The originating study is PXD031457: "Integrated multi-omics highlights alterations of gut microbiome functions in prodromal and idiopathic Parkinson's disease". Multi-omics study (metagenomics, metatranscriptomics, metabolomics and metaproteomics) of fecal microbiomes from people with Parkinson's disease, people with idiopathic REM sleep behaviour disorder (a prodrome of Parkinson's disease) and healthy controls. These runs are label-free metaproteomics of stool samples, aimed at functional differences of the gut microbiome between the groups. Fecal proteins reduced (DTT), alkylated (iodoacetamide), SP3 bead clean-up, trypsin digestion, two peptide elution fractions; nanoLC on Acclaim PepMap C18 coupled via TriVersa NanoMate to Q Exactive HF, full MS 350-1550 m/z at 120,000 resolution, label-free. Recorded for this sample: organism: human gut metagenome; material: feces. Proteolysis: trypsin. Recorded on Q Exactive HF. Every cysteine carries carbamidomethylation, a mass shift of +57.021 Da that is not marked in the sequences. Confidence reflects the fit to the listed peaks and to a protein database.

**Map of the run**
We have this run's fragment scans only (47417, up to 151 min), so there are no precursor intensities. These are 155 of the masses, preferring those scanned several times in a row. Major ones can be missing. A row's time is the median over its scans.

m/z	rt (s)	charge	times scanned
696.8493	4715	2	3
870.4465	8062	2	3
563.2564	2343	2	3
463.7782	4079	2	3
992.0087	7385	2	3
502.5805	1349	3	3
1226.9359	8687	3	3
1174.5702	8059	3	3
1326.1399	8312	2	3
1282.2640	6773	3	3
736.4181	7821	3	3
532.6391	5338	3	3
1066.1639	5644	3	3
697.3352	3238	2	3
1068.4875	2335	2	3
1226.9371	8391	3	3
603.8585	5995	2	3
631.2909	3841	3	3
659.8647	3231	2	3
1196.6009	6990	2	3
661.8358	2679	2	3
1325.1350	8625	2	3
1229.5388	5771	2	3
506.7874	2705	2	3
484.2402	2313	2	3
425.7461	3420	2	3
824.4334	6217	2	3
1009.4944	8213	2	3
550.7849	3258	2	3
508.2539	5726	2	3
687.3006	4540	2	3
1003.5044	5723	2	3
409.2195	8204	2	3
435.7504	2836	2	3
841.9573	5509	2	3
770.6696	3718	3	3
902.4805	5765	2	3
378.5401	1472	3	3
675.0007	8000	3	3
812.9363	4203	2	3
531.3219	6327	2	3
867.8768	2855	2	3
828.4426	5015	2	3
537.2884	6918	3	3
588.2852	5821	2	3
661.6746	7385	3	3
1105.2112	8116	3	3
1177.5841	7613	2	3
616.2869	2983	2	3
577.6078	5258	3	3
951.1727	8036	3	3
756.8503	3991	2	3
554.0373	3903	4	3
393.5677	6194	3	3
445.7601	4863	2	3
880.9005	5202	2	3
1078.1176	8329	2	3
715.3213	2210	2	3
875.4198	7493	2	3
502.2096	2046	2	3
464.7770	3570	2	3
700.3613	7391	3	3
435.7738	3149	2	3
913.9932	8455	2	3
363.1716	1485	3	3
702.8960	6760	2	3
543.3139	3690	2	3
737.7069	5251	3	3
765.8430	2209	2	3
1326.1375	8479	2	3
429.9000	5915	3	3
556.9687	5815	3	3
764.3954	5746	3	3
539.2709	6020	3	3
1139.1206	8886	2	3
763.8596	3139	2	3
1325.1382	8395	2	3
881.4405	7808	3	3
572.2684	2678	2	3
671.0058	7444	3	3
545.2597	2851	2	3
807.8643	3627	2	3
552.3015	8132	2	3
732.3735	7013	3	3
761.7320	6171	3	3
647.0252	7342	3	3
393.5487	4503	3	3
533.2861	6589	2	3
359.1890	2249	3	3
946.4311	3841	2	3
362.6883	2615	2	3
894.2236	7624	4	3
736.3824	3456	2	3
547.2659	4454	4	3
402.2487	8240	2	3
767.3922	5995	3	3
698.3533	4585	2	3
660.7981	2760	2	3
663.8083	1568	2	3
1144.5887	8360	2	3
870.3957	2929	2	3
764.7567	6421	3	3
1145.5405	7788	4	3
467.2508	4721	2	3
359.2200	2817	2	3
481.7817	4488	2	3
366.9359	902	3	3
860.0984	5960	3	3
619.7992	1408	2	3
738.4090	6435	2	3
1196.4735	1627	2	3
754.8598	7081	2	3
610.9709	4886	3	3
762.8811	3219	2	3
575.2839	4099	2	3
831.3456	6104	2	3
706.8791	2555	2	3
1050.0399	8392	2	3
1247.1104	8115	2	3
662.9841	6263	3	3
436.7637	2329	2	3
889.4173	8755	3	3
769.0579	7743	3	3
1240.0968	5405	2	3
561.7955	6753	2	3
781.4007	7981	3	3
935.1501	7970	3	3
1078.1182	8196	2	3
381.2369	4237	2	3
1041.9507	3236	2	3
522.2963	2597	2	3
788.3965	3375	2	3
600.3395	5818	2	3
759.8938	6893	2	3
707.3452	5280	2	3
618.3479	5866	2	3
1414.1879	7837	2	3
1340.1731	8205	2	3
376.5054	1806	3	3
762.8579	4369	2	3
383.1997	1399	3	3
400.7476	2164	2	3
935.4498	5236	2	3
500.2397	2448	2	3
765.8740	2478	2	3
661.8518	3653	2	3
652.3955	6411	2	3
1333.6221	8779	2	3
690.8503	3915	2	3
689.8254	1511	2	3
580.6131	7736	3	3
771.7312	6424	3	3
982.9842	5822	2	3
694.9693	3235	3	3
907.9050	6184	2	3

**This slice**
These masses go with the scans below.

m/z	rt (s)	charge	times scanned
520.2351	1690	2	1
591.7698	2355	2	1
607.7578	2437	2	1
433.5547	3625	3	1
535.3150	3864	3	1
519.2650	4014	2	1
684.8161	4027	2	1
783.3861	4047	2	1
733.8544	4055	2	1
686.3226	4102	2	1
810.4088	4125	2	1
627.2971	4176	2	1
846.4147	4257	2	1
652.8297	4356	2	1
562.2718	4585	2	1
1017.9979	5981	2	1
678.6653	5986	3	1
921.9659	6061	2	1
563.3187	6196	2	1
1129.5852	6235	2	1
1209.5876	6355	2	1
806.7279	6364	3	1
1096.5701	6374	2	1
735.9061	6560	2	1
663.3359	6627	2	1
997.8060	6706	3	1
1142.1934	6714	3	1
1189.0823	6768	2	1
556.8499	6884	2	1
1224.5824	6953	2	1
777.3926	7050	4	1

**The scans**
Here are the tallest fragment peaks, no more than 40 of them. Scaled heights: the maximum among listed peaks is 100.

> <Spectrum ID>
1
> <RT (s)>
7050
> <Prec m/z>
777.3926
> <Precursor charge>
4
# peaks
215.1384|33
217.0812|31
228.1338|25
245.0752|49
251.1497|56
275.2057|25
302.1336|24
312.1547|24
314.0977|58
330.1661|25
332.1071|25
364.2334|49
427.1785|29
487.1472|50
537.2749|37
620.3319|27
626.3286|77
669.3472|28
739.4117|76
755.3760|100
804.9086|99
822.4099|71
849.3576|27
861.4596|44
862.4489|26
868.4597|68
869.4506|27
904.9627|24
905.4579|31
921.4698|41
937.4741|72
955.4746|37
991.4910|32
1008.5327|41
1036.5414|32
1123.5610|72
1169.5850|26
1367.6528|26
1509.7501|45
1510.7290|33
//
Call: LHLFDIESVDESIVGDTIDFDKDDIKK (99%)
Matched peaks: [(755.3760, "y13++"), (804.9086, "y14++"), (626.3286, "b5"), (739.4117, "b6"), (937.4741, "b8-H2O"), (1123.5610, "y9"), (868.4597, "b7"), (314.0977, "internal-DES-H2O"), (251.1497, "b2"), (364.2334, "b3"), (245.0752, "internal-DE"), (1509.7501, "y13"), (861.4596, "y7"), (1008.5327, "y8"), (955.4746, "b8"), (215.1384, "internal-TI"), (1036.5414, "b9-H2O"), (991.4910, "y8-NH3"), (217.0812, "internal-ES"), (905.4579, "y16++ isotope"), (669.3472, "y11++"), (1367.6528, "b12-H2O"), (1169.5850, "b10"), (330.1661, "internal-IES"), (332.1071, "internal-DES"), (275.2057, "y2"), (904.9627, "y16++"), (312.1547, "internal-IES-H2O"), (302.1336, "internal-SVD")]

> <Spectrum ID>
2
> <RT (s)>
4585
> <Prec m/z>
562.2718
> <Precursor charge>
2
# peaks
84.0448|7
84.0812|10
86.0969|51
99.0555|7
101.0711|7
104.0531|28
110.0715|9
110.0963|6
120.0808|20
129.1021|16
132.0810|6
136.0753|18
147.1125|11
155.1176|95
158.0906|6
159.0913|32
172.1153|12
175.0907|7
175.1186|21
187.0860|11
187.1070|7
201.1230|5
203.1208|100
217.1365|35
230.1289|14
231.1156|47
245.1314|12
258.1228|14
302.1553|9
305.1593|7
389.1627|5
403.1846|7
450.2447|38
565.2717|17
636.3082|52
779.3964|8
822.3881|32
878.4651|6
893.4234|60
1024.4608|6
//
Call: VMAWADQFR (99%)
Matched peaks: [(203.1208, "a2"), (893.4234, "y7"), (636.3082, "y5"), (231.1156, "b2"), (450.2447, "y3"), (822.3881, "y6"), (159.0913, "immonium W"), (104.0531, "immonium M"), (175.1186, "y1"), (120.0808, "immonium F"), (565.2717, "y4"), (230.1289, "internal-AW-CO"), (258.1228, "internal-AW"), (302.1553, "b3"), (84.0448, "immonium Q-NH3"), (101.0711, "immonium Q"), (403.1846, "y6-NH3++"), (305.1593, "y2-NH3"), (1024.4608, "y8"), (158.0906, "y1-NH3"), (389.1627, "internal-MAW")]

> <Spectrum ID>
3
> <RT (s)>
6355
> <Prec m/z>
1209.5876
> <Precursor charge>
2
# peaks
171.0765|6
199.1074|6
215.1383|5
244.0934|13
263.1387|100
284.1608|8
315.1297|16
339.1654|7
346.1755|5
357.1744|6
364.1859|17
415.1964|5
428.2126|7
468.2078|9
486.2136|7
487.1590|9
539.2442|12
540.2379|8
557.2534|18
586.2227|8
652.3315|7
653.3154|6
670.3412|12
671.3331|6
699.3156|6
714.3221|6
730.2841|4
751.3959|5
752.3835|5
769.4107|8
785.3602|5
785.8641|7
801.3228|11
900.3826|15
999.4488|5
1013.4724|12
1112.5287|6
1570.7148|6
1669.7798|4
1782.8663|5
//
Call: EINEALVADKPNCDVIICTPF (90%)
Matched peaks: [(263.1387, "y2"), (557.2534, "b5"), (364.1859, "y3"), (315.1297, "internal-NEA"), (244.0934, "internal-NE"), (539.2442, "b5-H2O"), (670.3412, "b6"), (487.1590, "internal-PNCD"), (468.2078, "b4-H2O"), (769.4107, "b7"), (540.2379, "b5-NH3"), (586.2227, "internal-PNCDV"), (428.2126, "internal-INEA"), (652.3315, "b6-H2O"), (339.1654, "b3-H2O"), (785.8641, "b14++ isotope"), (486.2136, "b4"), (653.3154, "b6-NH3"), (357.1744, "b3"), (199.1074, "internal-TP"), (752.3835, "b7-NH3"), (785.3602, "b14++"), (346.1755, "y3-H2O"), (215.1383, "a2"), (751.3959, "b7-H2O")]

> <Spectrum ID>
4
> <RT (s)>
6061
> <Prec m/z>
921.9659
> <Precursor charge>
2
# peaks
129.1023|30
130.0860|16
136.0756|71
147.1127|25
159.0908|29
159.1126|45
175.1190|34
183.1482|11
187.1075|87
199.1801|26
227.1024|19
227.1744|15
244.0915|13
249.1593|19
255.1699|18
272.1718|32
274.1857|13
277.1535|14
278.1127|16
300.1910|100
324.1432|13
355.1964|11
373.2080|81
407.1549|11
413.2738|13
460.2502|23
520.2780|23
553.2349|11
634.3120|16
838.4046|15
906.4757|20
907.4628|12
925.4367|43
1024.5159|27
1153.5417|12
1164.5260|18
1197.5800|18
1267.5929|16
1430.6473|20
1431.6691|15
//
Call: SVIIYNEVSGFNFPEK (99%)
Matched peaks: [(300.1910, "b3"), (187.1075, "b2"), (373.2080, "y3"), (136.0756, "immonium Y"), (159.1126, "a2"), (925.4367, "y8"), (129.1023, "y1-H2O"), (1024.5159, "y9"), (199.1801, "internal-II-CO"), (147.1127, "y1"), (520.2780, "y4"), (1430.6473, "y12"), (249.1593, "internal-IY-CO"), (227.1024, "internal-PE"), (634.3120, "y5"), (278.1127, "internal-YN"), (130.0860, "y1-NH3"), (1267.5929, "y11"), (227.1744, "internal-II"), (838.4046, "y7"), (277.1535, "internal-IY"), (413.2738, "b4"), (244.0915, "internal-NE"), (1153.5417, "y10"), (407.1549, "internal-YNE"), (355.1964, "y3-H2O")]

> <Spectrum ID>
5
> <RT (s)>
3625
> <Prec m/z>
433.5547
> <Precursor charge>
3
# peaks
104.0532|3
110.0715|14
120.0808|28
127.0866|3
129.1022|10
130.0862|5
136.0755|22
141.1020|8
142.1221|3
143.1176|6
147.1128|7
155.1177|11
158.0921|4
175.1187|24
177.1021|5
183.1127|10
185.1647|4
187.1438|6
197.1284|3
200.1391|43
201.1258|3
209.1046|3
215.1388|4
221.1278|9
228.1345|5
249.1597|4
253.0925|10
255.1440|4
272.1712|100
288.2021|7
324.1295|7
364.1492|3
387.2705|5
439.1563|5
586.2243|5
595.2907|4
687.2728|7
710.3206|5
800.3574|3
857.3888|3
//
Call: NIITFDAHDPR (99%)
Matched peaks: [(272.1712, "y2"), (200.1391, "a2"), (120.0808, "immonium F"), (175.1187, "y1"), (110.0715, "immonium H"), (253.0925, "internal-HD"), (324.1295, "internal-DAH"), (187.1438, "internal-IT-CO"), (228.1345, "b2"), (710.3206, "y6"), (439.1563, "internal-DAHD"), (255.1440, "y2-NH3"), (595.2907, "y5"), (215.1388, "internal-IT"), (158.0921, "y1-NH3"), (364.1492, "internal-TFD"), (197.1284, "internal-IT-H2O"), (857.3888, "y7"), (209.1046, "internal-AH")]

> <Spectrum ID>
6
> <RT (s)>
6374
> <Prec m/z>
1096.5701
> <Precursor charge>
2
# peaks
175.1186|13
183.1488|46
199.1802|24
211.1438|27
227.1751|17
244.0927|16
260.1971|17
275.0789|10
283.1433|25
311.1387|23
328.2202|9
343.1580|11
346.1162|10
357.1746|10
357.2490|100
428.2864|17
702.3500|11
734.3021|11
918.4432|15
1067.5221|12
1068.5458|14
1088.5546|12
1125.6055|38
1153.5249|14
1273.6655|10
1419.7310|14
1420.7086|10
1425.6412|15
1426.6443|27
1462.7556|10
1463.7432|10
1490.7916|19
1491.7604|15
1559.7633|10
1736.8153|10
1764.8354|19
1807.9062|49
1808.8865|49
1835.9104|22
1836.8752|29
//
Call: IITFGPRPQDFFACNAPIK (90%)
Matched peaks: [(357.2490, "y3"), (183.1488, "internal-PI-CO"), (1125.6055, "b10"), (211.1438, "internal-PI"), (199.1802, "a2"), (1835.9104, "b16"), (1490.7916, "b13"), (1764.8354, "b15"), (428.2864, "y4"), (227.1751, "b2"), (260.1971, "y2"), (244.0927, "internal-QD"), (918.4432, "b16++"), (1419.7310, "b12"), (1067.5221, "y9"), (702.3500, "y6"), (346.1162, "internal-ACN"), (275.0789, "internal-CN"), (328.2202, "b3")]

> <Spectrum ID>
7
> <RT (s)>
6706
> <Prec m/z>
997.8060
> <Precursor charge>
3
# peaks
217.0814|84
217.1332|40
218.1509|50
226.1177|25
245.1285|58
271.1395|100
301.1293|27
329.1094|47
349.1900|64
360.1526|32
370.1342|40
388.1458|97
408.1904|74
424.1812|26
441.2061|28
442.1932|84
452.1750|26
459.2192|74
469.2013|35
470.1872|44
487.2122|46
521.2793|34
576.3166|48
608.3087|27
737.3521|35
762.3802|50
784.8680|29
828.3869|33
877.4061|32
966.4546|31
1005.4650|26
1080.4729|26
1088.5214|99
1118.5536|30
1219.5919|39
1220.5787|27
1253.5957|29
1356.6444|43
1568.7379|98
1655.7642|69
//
Call: SENGVITDPFYLSPDHTLQDADNLMAK (99%)
Matched peaks: [(271.1395, "internal-NGV"), (1088.5214, "y19++"), (1568.7379, "y14"), (388.1458, "b4"), (217.0814, "b2"), (459.2192, "a5"), (408.1904, "internal-PFY"), (1655.7642, "y15"), (349.1900, "y3"), (245.1285, "internal-PF"), (218.1509, "y2"), (762.3802, "y7"), (576.3166, "y5"), (487.2122, "b5"), (470.1872, "b5-NH3"), (1356.6444, "y12"), (370.1342, "b4-H2O"), (217.1332, "internal-PF-CO"), (1219.5919, "y11"), (469.2013, "b5-H2O"), (828.3869, "y15++"), (877.4061, "y8"), (360.1526, "a4"), (966.4546, "y17++"), (1118.5536, "y10"), (784.8680, "y14++"), (608.3087, "internal-PFYLS"), (1005.4650, "y9")]

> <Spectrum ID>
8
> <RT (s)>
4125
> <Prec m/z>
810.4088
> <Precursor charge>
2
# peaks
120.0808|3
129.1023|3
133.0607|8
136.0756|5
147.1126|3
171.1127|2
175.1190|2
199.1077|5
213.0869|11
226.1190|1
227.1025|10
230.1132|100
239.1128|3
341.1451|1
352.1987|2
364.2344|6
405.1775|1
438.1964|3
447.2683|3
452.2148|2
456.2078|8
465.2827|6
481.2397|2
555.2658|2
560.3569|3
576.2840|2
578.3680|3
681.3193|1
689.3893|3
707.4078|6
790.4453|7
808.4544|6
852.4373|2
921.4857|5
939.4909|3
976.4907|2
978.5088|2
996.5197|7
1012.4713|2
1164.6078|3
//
Call: ILHTLETMGPAPEPN (99%)
Matched peaks: [(230.1132, "y2"), (213.0869, "y2-NH3"), (227.1025, "internal-PE"), (133.0607, "y1"), (456.2078, "y4"), (996.5197, "b9"), (790.4453, "b7-H2O"), (364.2344, "b3"), (707.4078, "b6"), (465.2827, "b4"), (808.4544, "b7"), (921.4857, "b8-H2O"), (199.1077, "internal-PE-CO"), (560.3569, "b5-H2O"), (939.4909, "b8"), (1164.6078, "b11"), (447.2683, "b4-H2O"), (578.3680, "b5"), (239.1128, "internal-HT"), (438.1964, "y4-H2O"), (481.2397, "internal-HTLE"), (978.5088, "b9-H2O"), (352.1987, "internal-LHT"), (226.1190, "internal-GPA"), (341.1451, "y3-H2O"), (681.3193, "y7")]

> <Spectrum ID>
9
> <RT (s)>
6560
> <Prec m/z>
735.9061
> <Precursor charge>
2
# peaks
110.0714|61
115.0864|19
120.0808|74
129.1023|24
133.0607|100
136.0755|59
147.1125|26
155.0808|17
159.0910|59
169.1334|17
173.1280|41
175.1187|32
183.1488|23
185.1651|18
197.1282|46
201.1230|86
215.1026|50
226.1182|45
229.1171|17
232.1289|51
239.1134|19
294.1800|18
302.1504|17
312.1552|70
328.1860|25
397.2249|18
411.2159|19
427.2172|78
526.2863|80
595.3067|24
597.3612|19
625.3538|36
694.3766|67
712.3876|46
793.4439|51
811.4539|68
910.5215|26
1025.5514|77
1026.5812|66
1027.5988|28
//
Call: VPTLDVSVVDLTVN (99%)
Matched peaks: [(133.0607, "y1"), (201.1230, "internal-TV"), (526.2863, "b5"), (427.2172, "internal-PTLD"), (1025.5514, "b10"), (811.4539, "b8"), (694.3766, "b7-H2O"), (793.4439, "b8-H2O"), (232.1289, "y2"), (215.1026, "y2-NH3"), (712.3876, "b7"), (197.1282, "b2"), (173.1280, "internal-TV-CO"), (625.3538, "b6"), (910.5215, "b9"), (328.1860, "internal-LDV"), (597.3612, "a6"), (229.1171, "internal-LD"), (169.1334, "a2")]

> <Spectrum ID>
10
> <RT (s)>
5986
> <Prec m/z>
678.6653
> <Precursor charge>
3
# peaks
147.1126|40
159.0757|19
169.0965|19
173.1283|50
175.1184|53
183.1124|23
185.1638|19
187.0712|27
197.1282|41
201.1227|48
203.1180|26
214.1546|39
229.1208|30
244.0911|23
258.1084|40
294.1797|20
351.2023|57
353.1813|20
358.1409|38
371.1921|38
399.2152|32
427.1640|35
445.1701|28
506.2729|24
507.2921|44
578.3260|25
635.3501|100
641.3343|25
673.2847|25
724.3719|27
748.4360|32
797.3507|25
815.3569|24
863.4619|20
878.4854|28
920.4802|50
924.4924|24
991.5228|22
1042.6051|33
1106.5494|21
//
Call: QEIPMESIDAGDIGAGVGFK (99%)
Matched peaks: [(635.3501, "y7"), (351.2023, "y3"), (173.1283, "internal-SI-CO"), (920.4802, "y10"), (201.1227, "internal-SI"), (507.2921, "y5"), (258.1084, "b2"), (147.1126, "y1"), (358.1409, "internal-PME"), (371.1921, "b3"), (748.4360, "y8"), (187.0712, "internal-DA"), (673.2847, "internal-PMESID"), (797.3507, "b7-H2O"), (578.3260, "y6"), (815.3569, "b7"), (183.1124, "internal-SI-H2O"), (244.0911, "internal-DAG"), (991.5228, "y11"), (1106.5494, "y12"), (863.4619, "y9"), (353.1813, "b3-H2O"), (294.1797, "y2"), (159.0757, "internal-DA-CO")]

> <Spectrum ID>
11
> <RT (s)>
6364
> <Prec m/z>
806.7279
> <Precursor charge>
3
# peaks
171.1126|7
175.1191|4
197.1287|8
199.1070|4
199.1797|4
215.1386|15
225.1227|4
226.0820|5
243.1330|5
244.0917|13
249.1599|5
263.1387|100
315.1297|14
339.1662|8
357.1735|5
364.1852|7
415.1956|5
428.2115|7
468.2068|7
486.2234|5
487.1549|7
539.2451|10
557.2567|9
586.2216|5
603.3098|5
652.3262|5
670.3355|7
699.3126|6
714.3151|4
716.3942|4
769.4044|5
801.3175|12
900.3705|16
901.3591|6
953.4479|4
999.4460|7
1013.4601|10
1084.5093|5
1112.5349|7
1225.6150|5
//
Same neutral mass as scan 3, at another charge and at about the same time. The peaks in common include scan 3's b3, b4, b5, b6, b7, y2 and y3.
Call: EINEALVADKPNCDVIICTPF (90%)
Matched peaks: [(263.1387, "y2"), (215.1386, "a2"), (315.1297, "internal-NEA"), (244.0917, "internal-NE"), (539.2451, "b5-H2O"), (557.2567, "b5"), (339.1662, "b3-H2O"), (364.1852, "y3"), (468.2068, "b4-H2O"), (171.1126, "internal-VA"), (670.3355, "b6"), (428.2115, "internal-INEA"), (487.1549, "internal-PNCD"), (699.3126, "internal-PNCDVI"), (769.4044, "b7"), (652.3262, "b6-H2O"), (357.1735, "b3"), (243.1330, "b2"), (486.2234, "b4"), (226.0820, "internal-NE-H2O"), (225.1227, "b2-H2O"), (199.1070, "internal-TP")]

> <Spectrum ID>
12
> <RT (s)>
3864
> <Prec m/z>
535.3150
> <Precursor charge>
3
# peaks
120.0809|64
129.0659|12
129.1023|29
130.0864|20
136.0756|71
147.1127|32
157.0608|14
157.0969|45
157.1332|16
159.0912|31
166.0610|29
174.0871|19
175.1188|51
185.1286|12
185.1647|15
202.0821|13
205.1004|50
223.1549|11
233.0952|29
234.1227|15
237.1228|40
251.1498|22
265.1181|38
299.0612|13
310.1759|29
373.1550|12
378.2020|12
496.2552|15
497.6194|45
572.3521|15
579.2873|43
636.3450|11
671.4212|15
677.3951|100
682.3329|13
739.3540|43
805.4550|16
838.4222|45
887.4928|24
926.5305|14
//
Call: IHGLTRPIVEEAIR (60%)
Matched peaks: [(677.3951, "y12++"), (175.1188, "y1"), (497.6194, "y13+++"), (251.1498, "b2"), (926.5305, "y8"), (223.1549, "a2")]

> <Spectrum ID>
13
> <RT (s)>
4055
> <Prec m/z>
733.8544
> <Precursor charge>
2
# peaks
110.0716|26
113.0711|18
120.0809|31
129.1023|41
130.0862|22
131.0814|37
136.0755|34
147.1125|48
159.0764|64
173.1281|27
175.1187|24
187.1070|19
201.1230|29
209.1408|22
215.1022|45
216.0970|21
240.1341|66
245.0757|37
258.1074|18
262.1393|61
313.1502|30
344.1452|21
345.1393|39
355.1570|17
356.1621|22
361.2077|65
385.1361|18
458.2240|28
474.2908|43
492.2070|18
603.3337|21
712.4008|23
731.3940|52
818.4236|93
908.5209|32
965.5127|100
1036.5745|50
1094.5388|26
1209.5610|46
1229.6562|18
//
Call: GTVDEFSGAEIVDK (99%)
Matched peaks: [(818.4236, "y8"), (240.1341, "b3-H2O"), (361.2077, "y3"), (159.0764, "b2"), (262.1393, "y2"), (731.3940, "y7"), (147.1125, "y1"), (1209.5610, "y11"), (215.1022, "internal-VD"), (474.2908, "y4"), (129.1023, "y1-H2O"), (345.1393, "internal-SGAE"), (245.0757, "internal-DE"), (131.0814, "a2"), (120.0809, "immonium F"), (201.1230, "internal-TV"), (173.1281, "internal-TV-CO"), (1094.5388, "y10"), (130.0862, "y1-NH3"), (603.3337, "y5"), (216.0970, "internal-SGA"), (344.1452, "internal-VDE"), (187.1070, "internal-VD-CO"), (258.1074, "internal-GAE"), (355.1570, "b4-H2O")]

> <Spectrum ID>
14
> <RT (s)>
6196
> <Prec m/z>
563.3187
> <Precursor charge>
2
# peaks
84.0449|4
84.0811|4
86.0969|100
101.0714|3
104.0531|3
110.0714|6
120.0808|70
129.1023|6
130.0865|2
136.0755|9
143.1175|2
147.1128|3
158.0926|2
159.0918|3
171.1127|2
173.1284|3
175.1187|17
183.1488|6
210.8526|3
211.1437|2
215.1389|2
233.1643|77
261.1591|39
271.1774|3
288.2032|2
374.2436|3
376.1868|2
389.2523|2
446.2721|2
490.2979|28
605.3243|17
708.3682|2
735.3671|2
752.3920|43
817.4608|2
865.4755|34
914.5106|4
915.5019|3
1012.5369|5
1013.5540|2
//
Call: LFIFDTTLR (99%)
Matched peaks: [(86.0969, "immonium L/I"), (233.1643, "a2"), (120.0808, "immonium F"), (752.3920, "y6"), (261.1591, "b2"), (865.4755, "y7"), (490.2979, "y4"), (605.3243, "y5"), (175.1187, "y1"), (1012.5369, "y8"), (271.1774, "y2-NH3"), (374.2436, "b3"), (215.1389, "internal-TL"), (288.2032, "y2"), (389.2523, "y3"), (735.3671, "y6-NH3"), (158.0926, "y1-NH3"), (376.1868, "internal-IFD")]

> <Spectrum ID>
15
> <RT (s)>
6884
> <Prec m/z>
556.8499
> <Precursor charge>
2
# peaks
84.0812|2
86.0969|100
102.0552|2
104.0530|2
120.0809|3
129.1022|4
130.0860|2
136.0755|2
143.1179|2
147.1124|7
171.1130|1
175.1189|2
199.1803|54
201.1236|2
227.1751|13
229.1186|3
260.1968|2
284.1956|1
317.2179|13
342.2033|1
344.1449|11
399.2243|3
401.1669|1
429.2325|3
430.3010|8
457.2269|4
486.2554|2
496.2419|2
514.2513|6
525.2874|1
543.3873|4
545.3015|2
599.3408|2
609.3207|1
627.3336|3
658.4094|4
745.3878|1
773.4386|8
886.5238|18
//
Call: LILDDILGIK (99%)
Matched peaks: [(86.0969, "immonium L/I"), (199.1803, "a2"), (886.5238, "y8"), (227.1751, "b2"), (317.2179, "y3"), (344.1449, "internal-LDD"), (430.3010, "y4"), (773.4386, "y7"), (147.1124, "y1"), (457.2269, "internal-ILDD"), (129.1022, "y1-H2O"), (543.3873, "y5"), (658.4094, "y6"), (229.1186, "internal-LD"), (399.2243, "internal-DILG"), (201.1236, "internal-LD-CO"), (130.0860, "y1-NH3"), (260.1968, "y2"), (143.1179, "internal-LG-CO"), (84.0812, "immonium K-NH3"), (342.2033, "internal-ILD"), (171.1130, "internal-LG"), (284.1956, "internal-ILG")]

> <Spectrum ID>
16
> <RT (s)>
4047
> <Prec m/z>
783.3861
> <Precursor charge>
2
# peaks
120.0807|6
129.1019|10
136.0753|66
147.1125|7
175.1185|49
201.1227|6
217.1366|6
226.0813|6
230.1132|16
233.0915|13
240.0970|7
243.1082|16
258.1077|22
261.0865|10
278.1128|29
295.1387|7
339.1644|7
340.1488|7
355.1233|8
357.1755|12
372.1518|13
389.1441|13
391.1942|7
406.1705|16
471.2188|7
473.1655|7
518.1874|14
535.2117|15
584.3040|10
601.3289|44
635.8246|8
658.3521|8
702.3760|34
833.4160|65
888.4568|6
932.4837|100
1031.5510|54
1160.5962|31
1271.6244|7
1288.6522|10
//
Call: YNQEVVMTPITDR (99%)
Matched peaks: [(932.4837, "y8"), (136.0753, "immonium Y"), (833.4160, "y7"), (1031.5510, "y9"), (175.1185, "y1"), (601.3289, "y5"), (702.3760, "y6"), (1160.5962, "y10"), (278.1128, "b2"), (258.1077, "internal-QE"), (406.1705, "b3"), (243.1082, "internal-NQ"), (230.1132, "internal-QE-CO"), (535.2117, "b4"), (518.1874, "b4-NH3"), (389.1441, "b3-NH3"), (372.1518, "internal-NQE"), (357.1755, "internal-QEV"), (261.0865, "b2-NH3"), (584.3040, "y5-NH3"), (1288.6522, "y11"), (635.8246, "y11-H2O++"), (391.1942, "y3"), (240.0970, "internal-QE-H2O"), (471.2188, "internal-NQEV"), (339.1644, "internal-QEV-H2O"), (1271.6244, "y11-NH3")]

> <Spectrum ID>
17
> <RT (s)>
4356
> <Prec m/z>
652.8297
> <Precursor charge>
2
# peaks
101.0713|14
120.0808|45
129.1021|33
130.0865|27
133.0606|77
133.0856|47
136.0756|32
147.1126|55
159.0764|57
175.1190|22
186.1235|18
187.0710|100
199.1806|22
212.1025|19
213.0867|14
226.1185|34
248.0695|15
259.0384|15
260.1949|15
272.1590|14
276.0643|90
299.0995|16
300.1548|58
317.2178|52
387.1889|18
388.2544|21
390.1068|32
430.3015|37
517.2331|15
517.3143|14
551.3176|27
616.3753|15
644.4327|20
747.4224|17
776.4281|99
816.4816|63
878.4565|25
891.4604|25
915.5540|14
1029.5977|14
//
Call: DCNVGDTIIGIK (99%)
Matched peaks: [(276.0643, "b2"), (816.4816, "y8"), (147.1126, "y1"), (317.2178, "y3"), (430.3015, "y4"), (129.1021, "y1-H2O"), (390.1068, "b3"), (130.0865, "y1-NH3"), (644.4327, "y6"), (387.1889, "internal-GDTI"), (248.0695, "a2"), (260.1949, "y2"), (915.5540, "y9"), (1029.5977, "y10")]

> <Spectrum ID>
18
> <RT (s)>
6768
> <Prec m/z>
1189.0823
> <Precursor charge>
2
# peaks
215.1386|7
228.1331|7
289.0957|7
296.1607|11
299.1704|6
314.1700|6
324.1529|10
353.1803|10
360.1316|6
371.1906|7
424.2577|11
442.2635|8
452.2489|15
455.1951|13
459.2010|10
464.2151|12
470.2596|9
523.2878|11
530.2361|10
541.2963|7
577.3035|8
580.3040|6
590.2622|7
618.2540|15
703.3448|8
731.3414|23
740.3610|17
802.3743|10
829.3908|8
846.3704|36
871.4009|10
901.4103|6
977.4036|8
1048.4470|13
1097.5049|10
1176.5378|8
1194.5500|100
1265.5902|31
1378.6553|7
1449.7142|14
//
Call: ELAGVAGCAVAIAPPEMYIDMAK (99%)
Matched peaks: [(1194.5500, "y10"), (1265.5902, "y11"), (731.3414, "internal-PPEMYI"), (740.3610, "y6"), (618.2540, "internal-PPEMY"), (452.2489, "b5-H2O"), (1449.7142, "y13"), (455.1951, "internal-PPEM"), (464.2151, "y4"), (296.1607, "b3-H2O"), (523.2878, "b6-H2O"), (324.1529, "internal-PPE"), (1097.5049, "y9"), (353.1803, "b4-H2O"), (871.4009, "y7"), (470.2596, "b5"), (829.3908, "b9"), (1176.5378, "y10-H2O"), (577.3035, "y5"), (442.2635, "a5"), (1378.6553, "y12"), (371.1906, "b4"), (541.2963, "b6"), (215.1386, "a2"), (228.1331, "internal-AGV"), (289.0957, "internal-AGC"), (580.3040, "b7-H2O"), (299.1704, "internal-AGVA"), (314.1700, "b3"), (360.1316, "internal-AGCA")]

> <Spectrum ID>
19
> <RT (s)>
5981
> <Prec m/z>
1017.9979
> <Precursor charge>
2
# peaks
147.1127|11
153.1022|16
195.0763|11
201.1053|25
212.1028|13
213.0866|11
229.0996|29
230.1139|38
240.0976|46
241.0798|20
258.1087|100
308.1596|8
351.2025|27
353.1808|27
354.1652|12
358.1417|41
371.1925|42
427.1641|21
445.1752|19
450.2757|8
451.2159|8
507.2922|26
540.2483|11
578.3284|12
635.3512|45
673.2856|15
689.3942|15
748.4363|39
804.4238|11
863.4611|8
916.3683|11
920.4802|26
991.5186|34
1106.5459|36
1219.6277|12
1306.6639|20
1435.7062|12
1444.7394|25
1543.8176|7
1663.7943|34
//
Call: QEIPMESIDAGDIGAGVGFK as its M+1 isotope (99%)
Matched peaks: [(258.1087, "b2"), (240.0976, "b2-H2O"), (635.3512, "y7"), (371.1925, "b3"), (358.1417, "internal-PME"), (748.4363, "y8"), (230.1139, "a2"), (1106.5459, "y12"), (991.5186, "y11"), (1663.7943, "y17"), (229.0996, "internal-PM"), (353.1808, "b3-H2O"), (351.2025, "y3"), (507.2922, "y5"), (920.4802, "y10"), (201.1053, "internal-PM-CO"), (241.0798, "b2-NH3"), (1306.6639, "y14"), (445.1752, "internal-PMES"), (673.2856, "internal-PMESID"), (354.1652, "b3-NH3"), (578.3284, "y6"), (1435.7062, "y15"), (1219.6277, "y13"), (147.1127, "y1"), (863.4611, "y9"), (450.2757, "y4"), (451.2159, "b4-NH3")]

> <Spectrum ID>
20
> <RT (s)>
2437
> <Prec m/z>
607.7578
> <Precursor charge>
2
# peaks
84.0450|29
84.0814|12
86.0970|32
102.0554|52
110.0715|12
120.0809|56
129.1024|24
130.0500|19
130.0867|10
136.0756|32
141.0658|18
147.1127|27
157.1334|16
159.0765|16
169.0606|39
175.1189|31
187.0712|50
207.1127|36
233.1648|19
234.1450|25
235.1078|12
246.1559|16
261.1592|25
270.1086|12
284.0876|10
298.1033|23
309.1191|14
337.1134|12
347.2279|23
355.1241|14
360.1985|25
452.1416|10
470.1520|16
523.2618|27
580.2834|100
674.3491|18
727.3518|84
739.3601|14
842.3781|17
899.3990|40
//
Call: EGEGDFGYNAR (99%)
Matched peaks: [(580.2834, "y5"), (727.3518, "y6"), (120.0809, "immonium F"), (102.0554, "a1"), (187.0712, "b2"), (899.3990, "y8"), (169.0606, "b2-H2O"), (136.0756, "immonium Y"), (175.1189, "y1"), (84.0450, "immonium E-H2O"), (523.2618, "y4"), (360.1985, "y3"), (298.1033, "b3-H2O"), (842.3781, "y7"), (159.0765, "a2"), (246.1559, "y2"), (470.1520, "b5-H2O"), (355.1241, "b4-H2O")]

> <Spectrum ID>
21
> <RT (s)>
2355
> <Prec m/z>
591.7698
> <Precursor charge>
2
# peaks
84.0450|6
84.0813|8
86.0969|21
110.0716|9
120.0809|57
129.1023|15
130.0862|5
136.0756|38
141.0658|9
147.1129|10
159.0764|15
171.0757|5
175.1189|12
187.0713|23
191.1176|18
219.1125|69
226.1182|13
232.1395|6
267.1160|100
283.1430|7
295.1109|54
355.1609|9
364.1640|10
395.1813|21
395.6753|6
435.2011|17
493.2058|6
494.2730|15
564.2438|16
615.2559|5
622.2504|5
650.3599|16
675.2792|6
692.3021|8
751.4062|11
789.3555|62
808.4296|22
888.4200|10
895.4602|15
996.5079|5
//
Call: YMVPQECGAK (99%)
Matched peaks: [(267.1160, "a2"), (789.3555, "y7"), (295.1109, "b2"), (136.0756, "immonium Y"), (395.1813, "y7++"), (435.2011, "y4"), (564.2438, "y5"), (129.1023, "y1-H2O"), (226.1182, "internal-PQ"), (888.4200, "y8"), (147.1129, "y1"), (355.1609, "internal-PQE"), (84.0813, "immonium K-NH3"), (692.3021, "y6"), (675.2792, "y6-NH3"), (84.0450, "immonium E-H2O"), (130.0862, "y1-NH3")]
Apparently also in the isolation window: GETSGTGVAFTR (2+, m/z 591.79): y1 175.1189, b2 187.0713, y4 494.2730, y6 650.3599, y7 751.4062, y8 808.4296, y9 895.4602, y10 996.5079

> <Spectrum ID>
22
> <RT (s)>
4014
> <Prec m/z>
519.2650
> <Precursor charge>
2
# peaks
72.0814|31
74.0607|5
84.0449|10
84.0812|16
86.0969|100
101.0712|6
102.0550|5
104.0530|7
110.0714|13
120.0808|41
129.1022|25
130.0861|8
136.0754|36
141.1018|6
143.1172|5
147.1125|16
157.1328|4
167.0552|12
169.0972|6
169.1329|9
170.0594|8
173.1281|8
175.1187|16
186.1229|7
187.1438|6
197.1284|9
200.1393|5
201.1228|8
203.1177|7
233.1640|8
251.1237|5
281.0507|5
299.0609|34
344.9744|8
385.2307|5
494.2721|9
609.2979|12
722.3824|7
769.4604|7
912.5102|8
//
Call: unknown

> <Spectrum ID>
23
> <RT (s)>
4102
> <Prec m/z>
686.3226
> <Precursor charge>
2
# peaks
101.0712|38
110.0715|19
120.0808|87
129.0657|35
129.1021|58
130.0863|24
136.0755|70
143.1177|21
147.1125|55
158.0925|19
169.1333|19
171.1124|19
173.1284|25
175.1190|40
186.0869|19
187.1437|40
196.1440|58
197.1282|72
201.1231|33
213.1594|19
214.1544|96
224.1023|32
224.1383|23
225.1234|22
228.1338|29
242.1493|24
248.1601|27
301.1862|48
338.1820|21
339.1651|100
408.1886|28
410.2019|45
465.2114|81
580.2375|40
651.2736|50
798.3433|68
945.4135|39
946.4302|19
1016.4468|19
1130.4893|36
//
Call: QINAFFADGCTK (99%)
Matched peaks: [(339.1651, "b3-NH3"), (214.1544, "a2"), (120.0808, "immonium F"), (465.2114, "y4"), (798.3433, "y7"), (129.1021, "y1-H2O"), (147.1125, "y1"), (651.2736, "y6"), (410.2019, "b4-NH3"), (580.2375, "y5"), (945.4135, "y8"), (101.0712, "a1"), (1130.4893, "y10"), (228.1338, "internal-IN"), (408.1886, "y3"), (248.1601, "y2"), (130.0863, "y1-NH3"), (242.1493, "b2"), (224.1383, "b2-H2O"), (225.1234, "b2-NH3"), (338.1820, "b3-H2O"), (946.4302, "b9-H2O"), (1016.4468, "y9"), (186.0869, "internal-NA"), (158.0925, "internal-NA-CO")]

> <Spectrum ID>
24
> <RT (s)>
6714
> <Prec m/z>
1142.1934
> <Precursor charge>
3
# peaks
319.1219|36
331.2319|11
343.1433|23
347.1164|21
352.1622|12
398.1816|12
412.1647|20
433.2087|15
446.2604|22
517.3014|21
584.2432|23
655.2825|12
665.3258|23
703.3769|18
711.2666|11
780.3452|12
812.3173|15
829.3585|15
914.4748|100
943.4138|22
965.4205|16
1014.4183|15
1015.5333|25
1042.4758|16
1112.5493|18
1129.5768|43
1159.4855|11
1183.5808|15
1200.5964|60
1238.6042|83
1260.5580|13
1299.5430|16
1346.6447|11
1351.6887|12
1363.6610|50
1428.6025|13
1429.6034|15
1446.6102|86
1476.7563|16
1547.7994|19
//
Call: FGLDTTTGDHNTGEPNMSALYANTPNWADALK as its M+2 isotope (99%)
Matched peaks: [(914.4748, "y8"), (1446.6102, "b14"), (1200.5964, "y11"), (1363.6610, "y12"), (1129.5768, "y10"), (1015.5333, "y9"), (343.1433, "internal-PNM"), (584.2432, "internal-PNWAD"), (446.2604, "y4"), (517.3014, "y5"), (1547.7994, "y14"), (1112.5493, "y10-NH3"), (703.3769, "y6"), (1476.7563, "y13"), (1299.5430, "b13-H2O"), (1183.5808, "y11-NH3"), (1429.6034, "b14-NH3"), (433.2087, "b4"), (829.3585, "b16++"), (1428.6025, "b14-H2O"), (1260.5580, "b12"), (655.2825, "internal-PNWADA"), (398.1816, "internal-PNW"), (1346.6447, "y12-NH3"), (1159.4855, "b11"), (331.2319, "y3")]

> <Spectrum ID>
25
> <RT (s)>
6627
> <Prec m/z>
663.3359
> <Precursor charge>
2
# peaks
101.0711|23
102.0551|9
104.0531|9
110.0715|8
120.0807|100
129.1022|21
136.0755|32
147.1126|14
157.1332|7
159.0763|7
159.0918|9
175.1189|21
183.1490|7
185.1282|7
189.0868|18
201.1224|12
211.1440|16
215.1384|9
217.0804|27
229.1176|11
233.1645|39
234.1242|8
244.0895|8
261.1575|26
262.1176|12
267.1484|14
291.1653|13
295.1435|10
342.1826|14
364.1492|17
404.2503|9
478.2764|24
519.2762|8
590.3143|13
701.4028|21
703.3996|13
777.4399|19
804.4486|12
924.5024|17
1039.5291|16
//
Call: ASQDFLWGFVR (99%)
Matched peaks: [(120.0807, "immonium F"), (478.2764, "y4"), (101.0711, "immonium Q"), (175.1189, "y1"), (777.4399, "y6"), (924.5024, "y7"), (1039.5291, "y8"), (159.0918, "immonium W"), (159.0763, "b2")]

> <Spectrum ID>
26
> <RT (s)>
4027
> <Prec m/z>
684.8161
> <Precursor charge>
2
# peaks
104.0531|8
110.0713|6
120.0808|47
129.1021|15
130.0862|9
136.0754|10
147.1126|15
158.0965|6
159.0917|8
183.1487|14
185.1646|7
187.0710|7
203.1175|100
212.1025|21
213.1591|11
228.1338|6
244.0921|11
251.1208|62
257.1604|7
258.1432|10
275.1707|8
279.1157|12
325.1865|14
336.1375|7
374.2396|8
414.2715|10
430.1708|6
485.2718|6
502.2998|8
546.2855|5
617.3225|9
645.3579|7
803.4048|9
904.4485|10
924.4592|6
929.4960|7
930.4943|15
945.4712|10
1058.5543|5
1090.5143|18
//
Call: FMGETWDQVQK (99%)
Matched peaks: [(251.1208, "a2"), (120.0808, "immonium F"), (1090.5143, "y9"), (129.1021, "y1-H2O"), (147.1126, "y1"), (279.1157, "b2"), (244.0921, "internal-DQ"), (258.1432, "y2-NH3"), (904.4485, "y7"), (803.4048, "y6"), (617.3225, "y5"), (130.0862, "y1-NH3"), (275.1707, "y2"), (374.2396, "y3"), (159.0917, "immonium W"), (502.2998, "y4"), (104.0531, "immonium M"), (336.1375, "b3"), (187.0710, "internal-GE"), (257.1604, "y2-H2O"), (485.2718, "y4-NH3"), (430.1708, "internal-WDQ"), (228.1338, "internal-QV")]

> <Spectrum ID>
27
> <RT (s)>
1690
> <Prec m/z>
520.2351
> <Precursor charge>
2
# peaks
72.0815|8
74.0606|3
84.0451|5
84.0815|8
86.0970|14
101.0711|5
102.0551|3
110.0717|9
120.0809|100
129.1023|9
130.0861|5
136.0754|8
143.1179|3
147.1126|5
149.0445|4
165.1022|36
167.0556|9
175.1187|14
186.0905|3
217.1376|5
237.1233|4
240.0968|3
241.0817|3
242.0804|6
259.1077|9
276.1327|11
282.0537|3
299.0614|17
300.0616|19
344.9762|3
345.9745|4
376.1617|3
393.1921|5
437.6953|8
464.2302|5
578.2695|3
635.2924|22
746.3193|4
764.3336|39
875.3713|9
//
Call: FQEGNASMR (99%)
Matched peaks: [(120.0809, "immonium F"), (764.3336, "y7"), (635.2924, "y6"), (175.1187, "y1"), (276.1327, "b2"), (259.1077, "b2-NH3"), (875.3713, "y8-NH3"), (437.6953, "y8-H2O++"), (393.1921, "y3"), (84.0451, "immonium E-H2O"), (464.2302, "y4"), (101.0711, "immonium Q"), (746.3193, "y7-H2O"), (578.2695, "y5"), (102.0551, "immonium E"), (376.1617, "y3-NH3")]

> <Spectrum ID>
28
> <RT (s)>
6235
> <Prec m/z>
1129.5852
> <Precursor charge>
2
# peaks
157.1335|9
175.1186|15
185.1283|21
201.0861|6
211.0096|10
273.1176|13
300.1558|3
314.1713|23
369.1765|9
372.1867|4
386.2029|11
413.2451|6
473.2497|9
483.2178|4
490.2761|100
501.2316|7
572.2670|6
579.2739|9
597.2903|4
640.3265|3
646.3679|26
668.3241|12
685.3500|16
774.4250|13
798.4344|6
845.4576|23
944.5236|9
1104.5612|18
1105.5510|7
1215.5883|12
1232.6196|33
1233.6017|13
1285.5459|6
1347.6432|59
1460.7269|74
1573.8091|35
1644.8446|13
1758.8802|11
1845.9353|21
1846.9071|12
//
Call: LAEVSNAIIDQCVAQGVPFAR (99%)
Matched peaks: [(490.2761, "y4"), (1460.7269, "y13"), (1347.6432, "y12"), (1573.8091, "y14"), (1232.6196, "y11"), (646.3679, "y6"), (845.4576, "y8"), (314.1713, "b3"), (185.1283, "b2"), (1845.9353, "y17"), (1104.5612, "y10"), (685.3500, "b7"), (175.1186, "y1"), (1644.8446, "y15"), (273.1176, "internal-SNA"), (774.4250, "y7"), (1215.5883, "y11-NH3"), (668.3241, "b7-NH3"), (1758.8802, "y16"), (386.2029, "internal-SNAI"), (157.1335, "a2"), (944.5236, "y9"), (473.2497, "y4-NH3"), (201.0861, "internal-AE"), (798.4344, "b8"), (372.1867, "internal-VSNA"), (597.2903, "b6-NH3"), (300.1558, "internal-AEV")]

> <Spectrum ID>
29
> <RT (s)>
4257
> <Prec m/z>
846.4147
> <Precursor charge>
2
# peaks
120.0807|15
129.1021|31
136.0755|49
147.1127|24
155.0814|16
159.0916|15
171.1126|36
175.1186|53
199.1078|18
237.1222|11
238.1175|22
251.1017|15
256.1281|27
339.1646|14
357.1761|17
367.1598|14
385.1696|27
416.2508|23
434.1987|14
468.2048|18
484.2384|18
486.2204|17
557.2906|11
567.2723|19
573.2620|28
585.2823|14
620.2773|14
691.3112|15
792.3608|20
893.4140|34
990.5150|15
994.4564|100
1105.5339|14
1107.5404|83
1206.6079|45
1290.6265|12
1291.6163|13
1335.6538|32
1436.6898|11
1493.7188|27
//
Call: TPGTEVITTTAWSGDR (99%)
Matched peaks: [(994.4564, "y9"), (1107.5404, "y10"), (175.1186, "y1"), (1206.6079, "y11"), (171.1126, "a2"), (893.4140, "y8"), (1335.6538, "y12"), (1493.7188, "y14"), (256.1281, "b3"), (385.1696, "internal-PGTE"), (238.1175, "b3-H2O"), (792.3608, "y7"), (567.2723, "b6-H2O"), (468.2048, "b5-H2O"), (484.2384, "internal-PGTEV"), (199.1078, "b2"), (357.1761, "b4"), (486.2204, "b5"), (155.0814, "internal-PG"), (159.0916, "immonium W"), (691.3112, "y6"), (585.2823, "b6"), (339.1646, "b4-H2O"), (434.1987, "y4"), (620.2773, "y5"), (557.2906, "a6"), (1436.6898, "y13")]

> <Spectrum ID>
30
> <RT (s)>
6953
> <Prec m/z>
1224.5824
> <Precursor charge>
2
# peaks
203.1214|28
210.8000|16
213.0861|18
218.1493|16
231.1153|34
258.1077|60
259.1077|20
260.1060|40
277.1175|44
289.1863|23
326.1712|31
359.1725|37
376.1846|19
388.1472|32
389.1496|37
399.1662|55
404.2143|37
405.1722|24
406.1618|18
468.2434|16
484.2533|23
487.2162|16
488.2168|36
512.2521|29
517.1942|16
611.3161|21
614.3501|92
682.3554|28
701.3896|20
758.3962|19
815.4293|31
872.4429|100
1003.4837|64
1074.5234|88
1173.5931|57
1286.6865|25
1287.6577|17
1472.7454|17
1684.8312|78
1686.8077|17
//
Call: VMQEFQ[Deamidated]PDWIVAMGGGSPIDAAK (95%)
Matched peaks: [(872.4429, "y10"), (614.3501, "y6"), (1074.5234, "y12"), (1684.8312, "y17"), (1003.4837, "y11"), (258.1077, "internal-QE"), (1173.5931, "y13"), (399.1662, "internal-PDW"), (277.1175, "internal-EF"), (260.1060, "internal-MQ"), (359.1725, "b3"), (389.1496, "internal-MQE"), (404.2143, "y4"), (488.2168, "b4"), (231.1153, "b2"), (388.1472, "internal-EFQ[Deamidated]-H2O"), (326.1712, "internal-PID"), (815.4293, "y9"), (512.2521, "internal-PDWI"), (203.1214, "a2"), (682.3554, "internal-PDWIVA"), (1286.6865, "y14"), (289.1863, "y3"), (611.3161, "internal-PDWIV"), (259.1077, "internal-EF-H2O"), (701.3896, "y7"), (758.3962, "y8"), (406.1618, "internal-EFQ[Deamidated]"), (213.0861, "internal-PD"), (1472.7454, "y15"), (218.1493, "y2"), (468.2434, "internal-PIDAA")]

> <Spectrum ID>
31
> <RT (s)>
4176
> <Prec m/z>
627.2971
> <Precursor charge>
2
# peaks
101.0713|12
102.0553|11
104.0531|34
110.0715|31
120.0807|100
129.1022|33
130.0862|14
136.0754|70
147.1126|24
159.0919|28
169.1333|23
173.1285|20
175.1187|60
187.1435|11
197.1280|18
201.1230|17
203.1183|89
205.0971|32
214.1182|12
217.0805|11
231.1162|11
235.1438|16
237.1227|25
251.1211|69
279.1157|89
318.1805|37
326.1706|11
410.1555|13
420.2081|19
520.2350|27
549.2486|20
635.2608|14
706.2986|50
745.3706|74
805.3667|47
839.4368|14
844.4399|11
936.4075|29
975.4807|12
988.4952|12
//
Call: FMMVPVEGSEK (99%)
Matched peaks: [(120.0807, "immonium F"), (279.1157, "b2"), (745.3706, "y7"), (251.1211, "a2"), (104.0531, "immonium M"), (129.1022, "y1-H2O"), (147.1126, "y1"), (549.2486, "y5"), (420.2081, "y4"), (130.0862, "y1-NH3"), (410.1555, "b3"), (975.4807, "y9"), (844.4399, "y8"), (326.1706, "internal-PVE"), (102.0553, "immonium E")]

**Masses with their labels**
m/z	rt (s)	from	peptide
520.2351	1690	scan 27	FQEGNASMR
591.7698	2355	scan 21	YMVPQECGAK
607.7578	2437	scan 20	EGEGDFGYNAR
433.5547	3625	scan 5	NIITFDAHDPR
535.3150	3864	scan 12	IHGLTRPIVEEAIR (uncertain)
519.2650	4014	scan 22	not assigned
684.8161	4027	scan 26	FMGETWDQVQK
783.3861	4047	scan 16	YNQEVVMTPITDR
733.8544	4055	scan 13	GTVDEFSGAEIVDK
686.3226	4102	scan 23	QINAFFADGCTK
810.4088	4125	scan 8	ILHTLETMGPAPEPN
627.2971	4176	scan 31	FMMVPVEGSEK
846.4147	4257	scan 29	TPGTEVITTTAWSGDR
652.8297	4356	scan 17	DCNVGDTIIGIK
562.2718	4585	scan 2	VMAWADQFR
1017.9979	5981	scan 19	QEIPMESIDAGDIGAGVGFK as its M+1 isotope
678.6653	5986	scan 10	QEIPMESIDAGDIGAGVGFK
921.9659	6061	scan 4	SVIIYNEVSGFNFPEK
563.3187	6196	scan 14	LFIFDTTLR
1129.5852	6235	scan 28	LAEVSNAIIDQCVAQGVPFAR
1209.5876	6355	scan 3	EINEALVADKPNCDVIICTPF
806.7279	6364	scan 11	EINEALVADKPNCDVIICTPF
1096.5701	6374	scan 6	IITFGPRPQDFFACNAPIK
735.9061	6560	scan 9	VPTLDVSVVDLTVN
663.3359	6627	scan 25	ASQDFLWGFVR
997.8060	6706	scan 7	SENGVITDPFYLSPDHTLQDADNLMAK
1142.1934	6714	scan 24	FGLDTTTGDHNTGEPNMSALYANTPNWADALK as its M+2 isotope
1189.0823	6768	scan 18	ELAGVAGCAVAIAPPEMYIDMAK
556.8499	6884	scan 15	LILDDILGIK
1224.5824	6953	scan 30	VMQEFQ[Deamidated]PDWIVAMGGGSPIDAAK
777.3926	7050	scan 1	LHLFDIESVDESIVGDTIDFDKDDIKK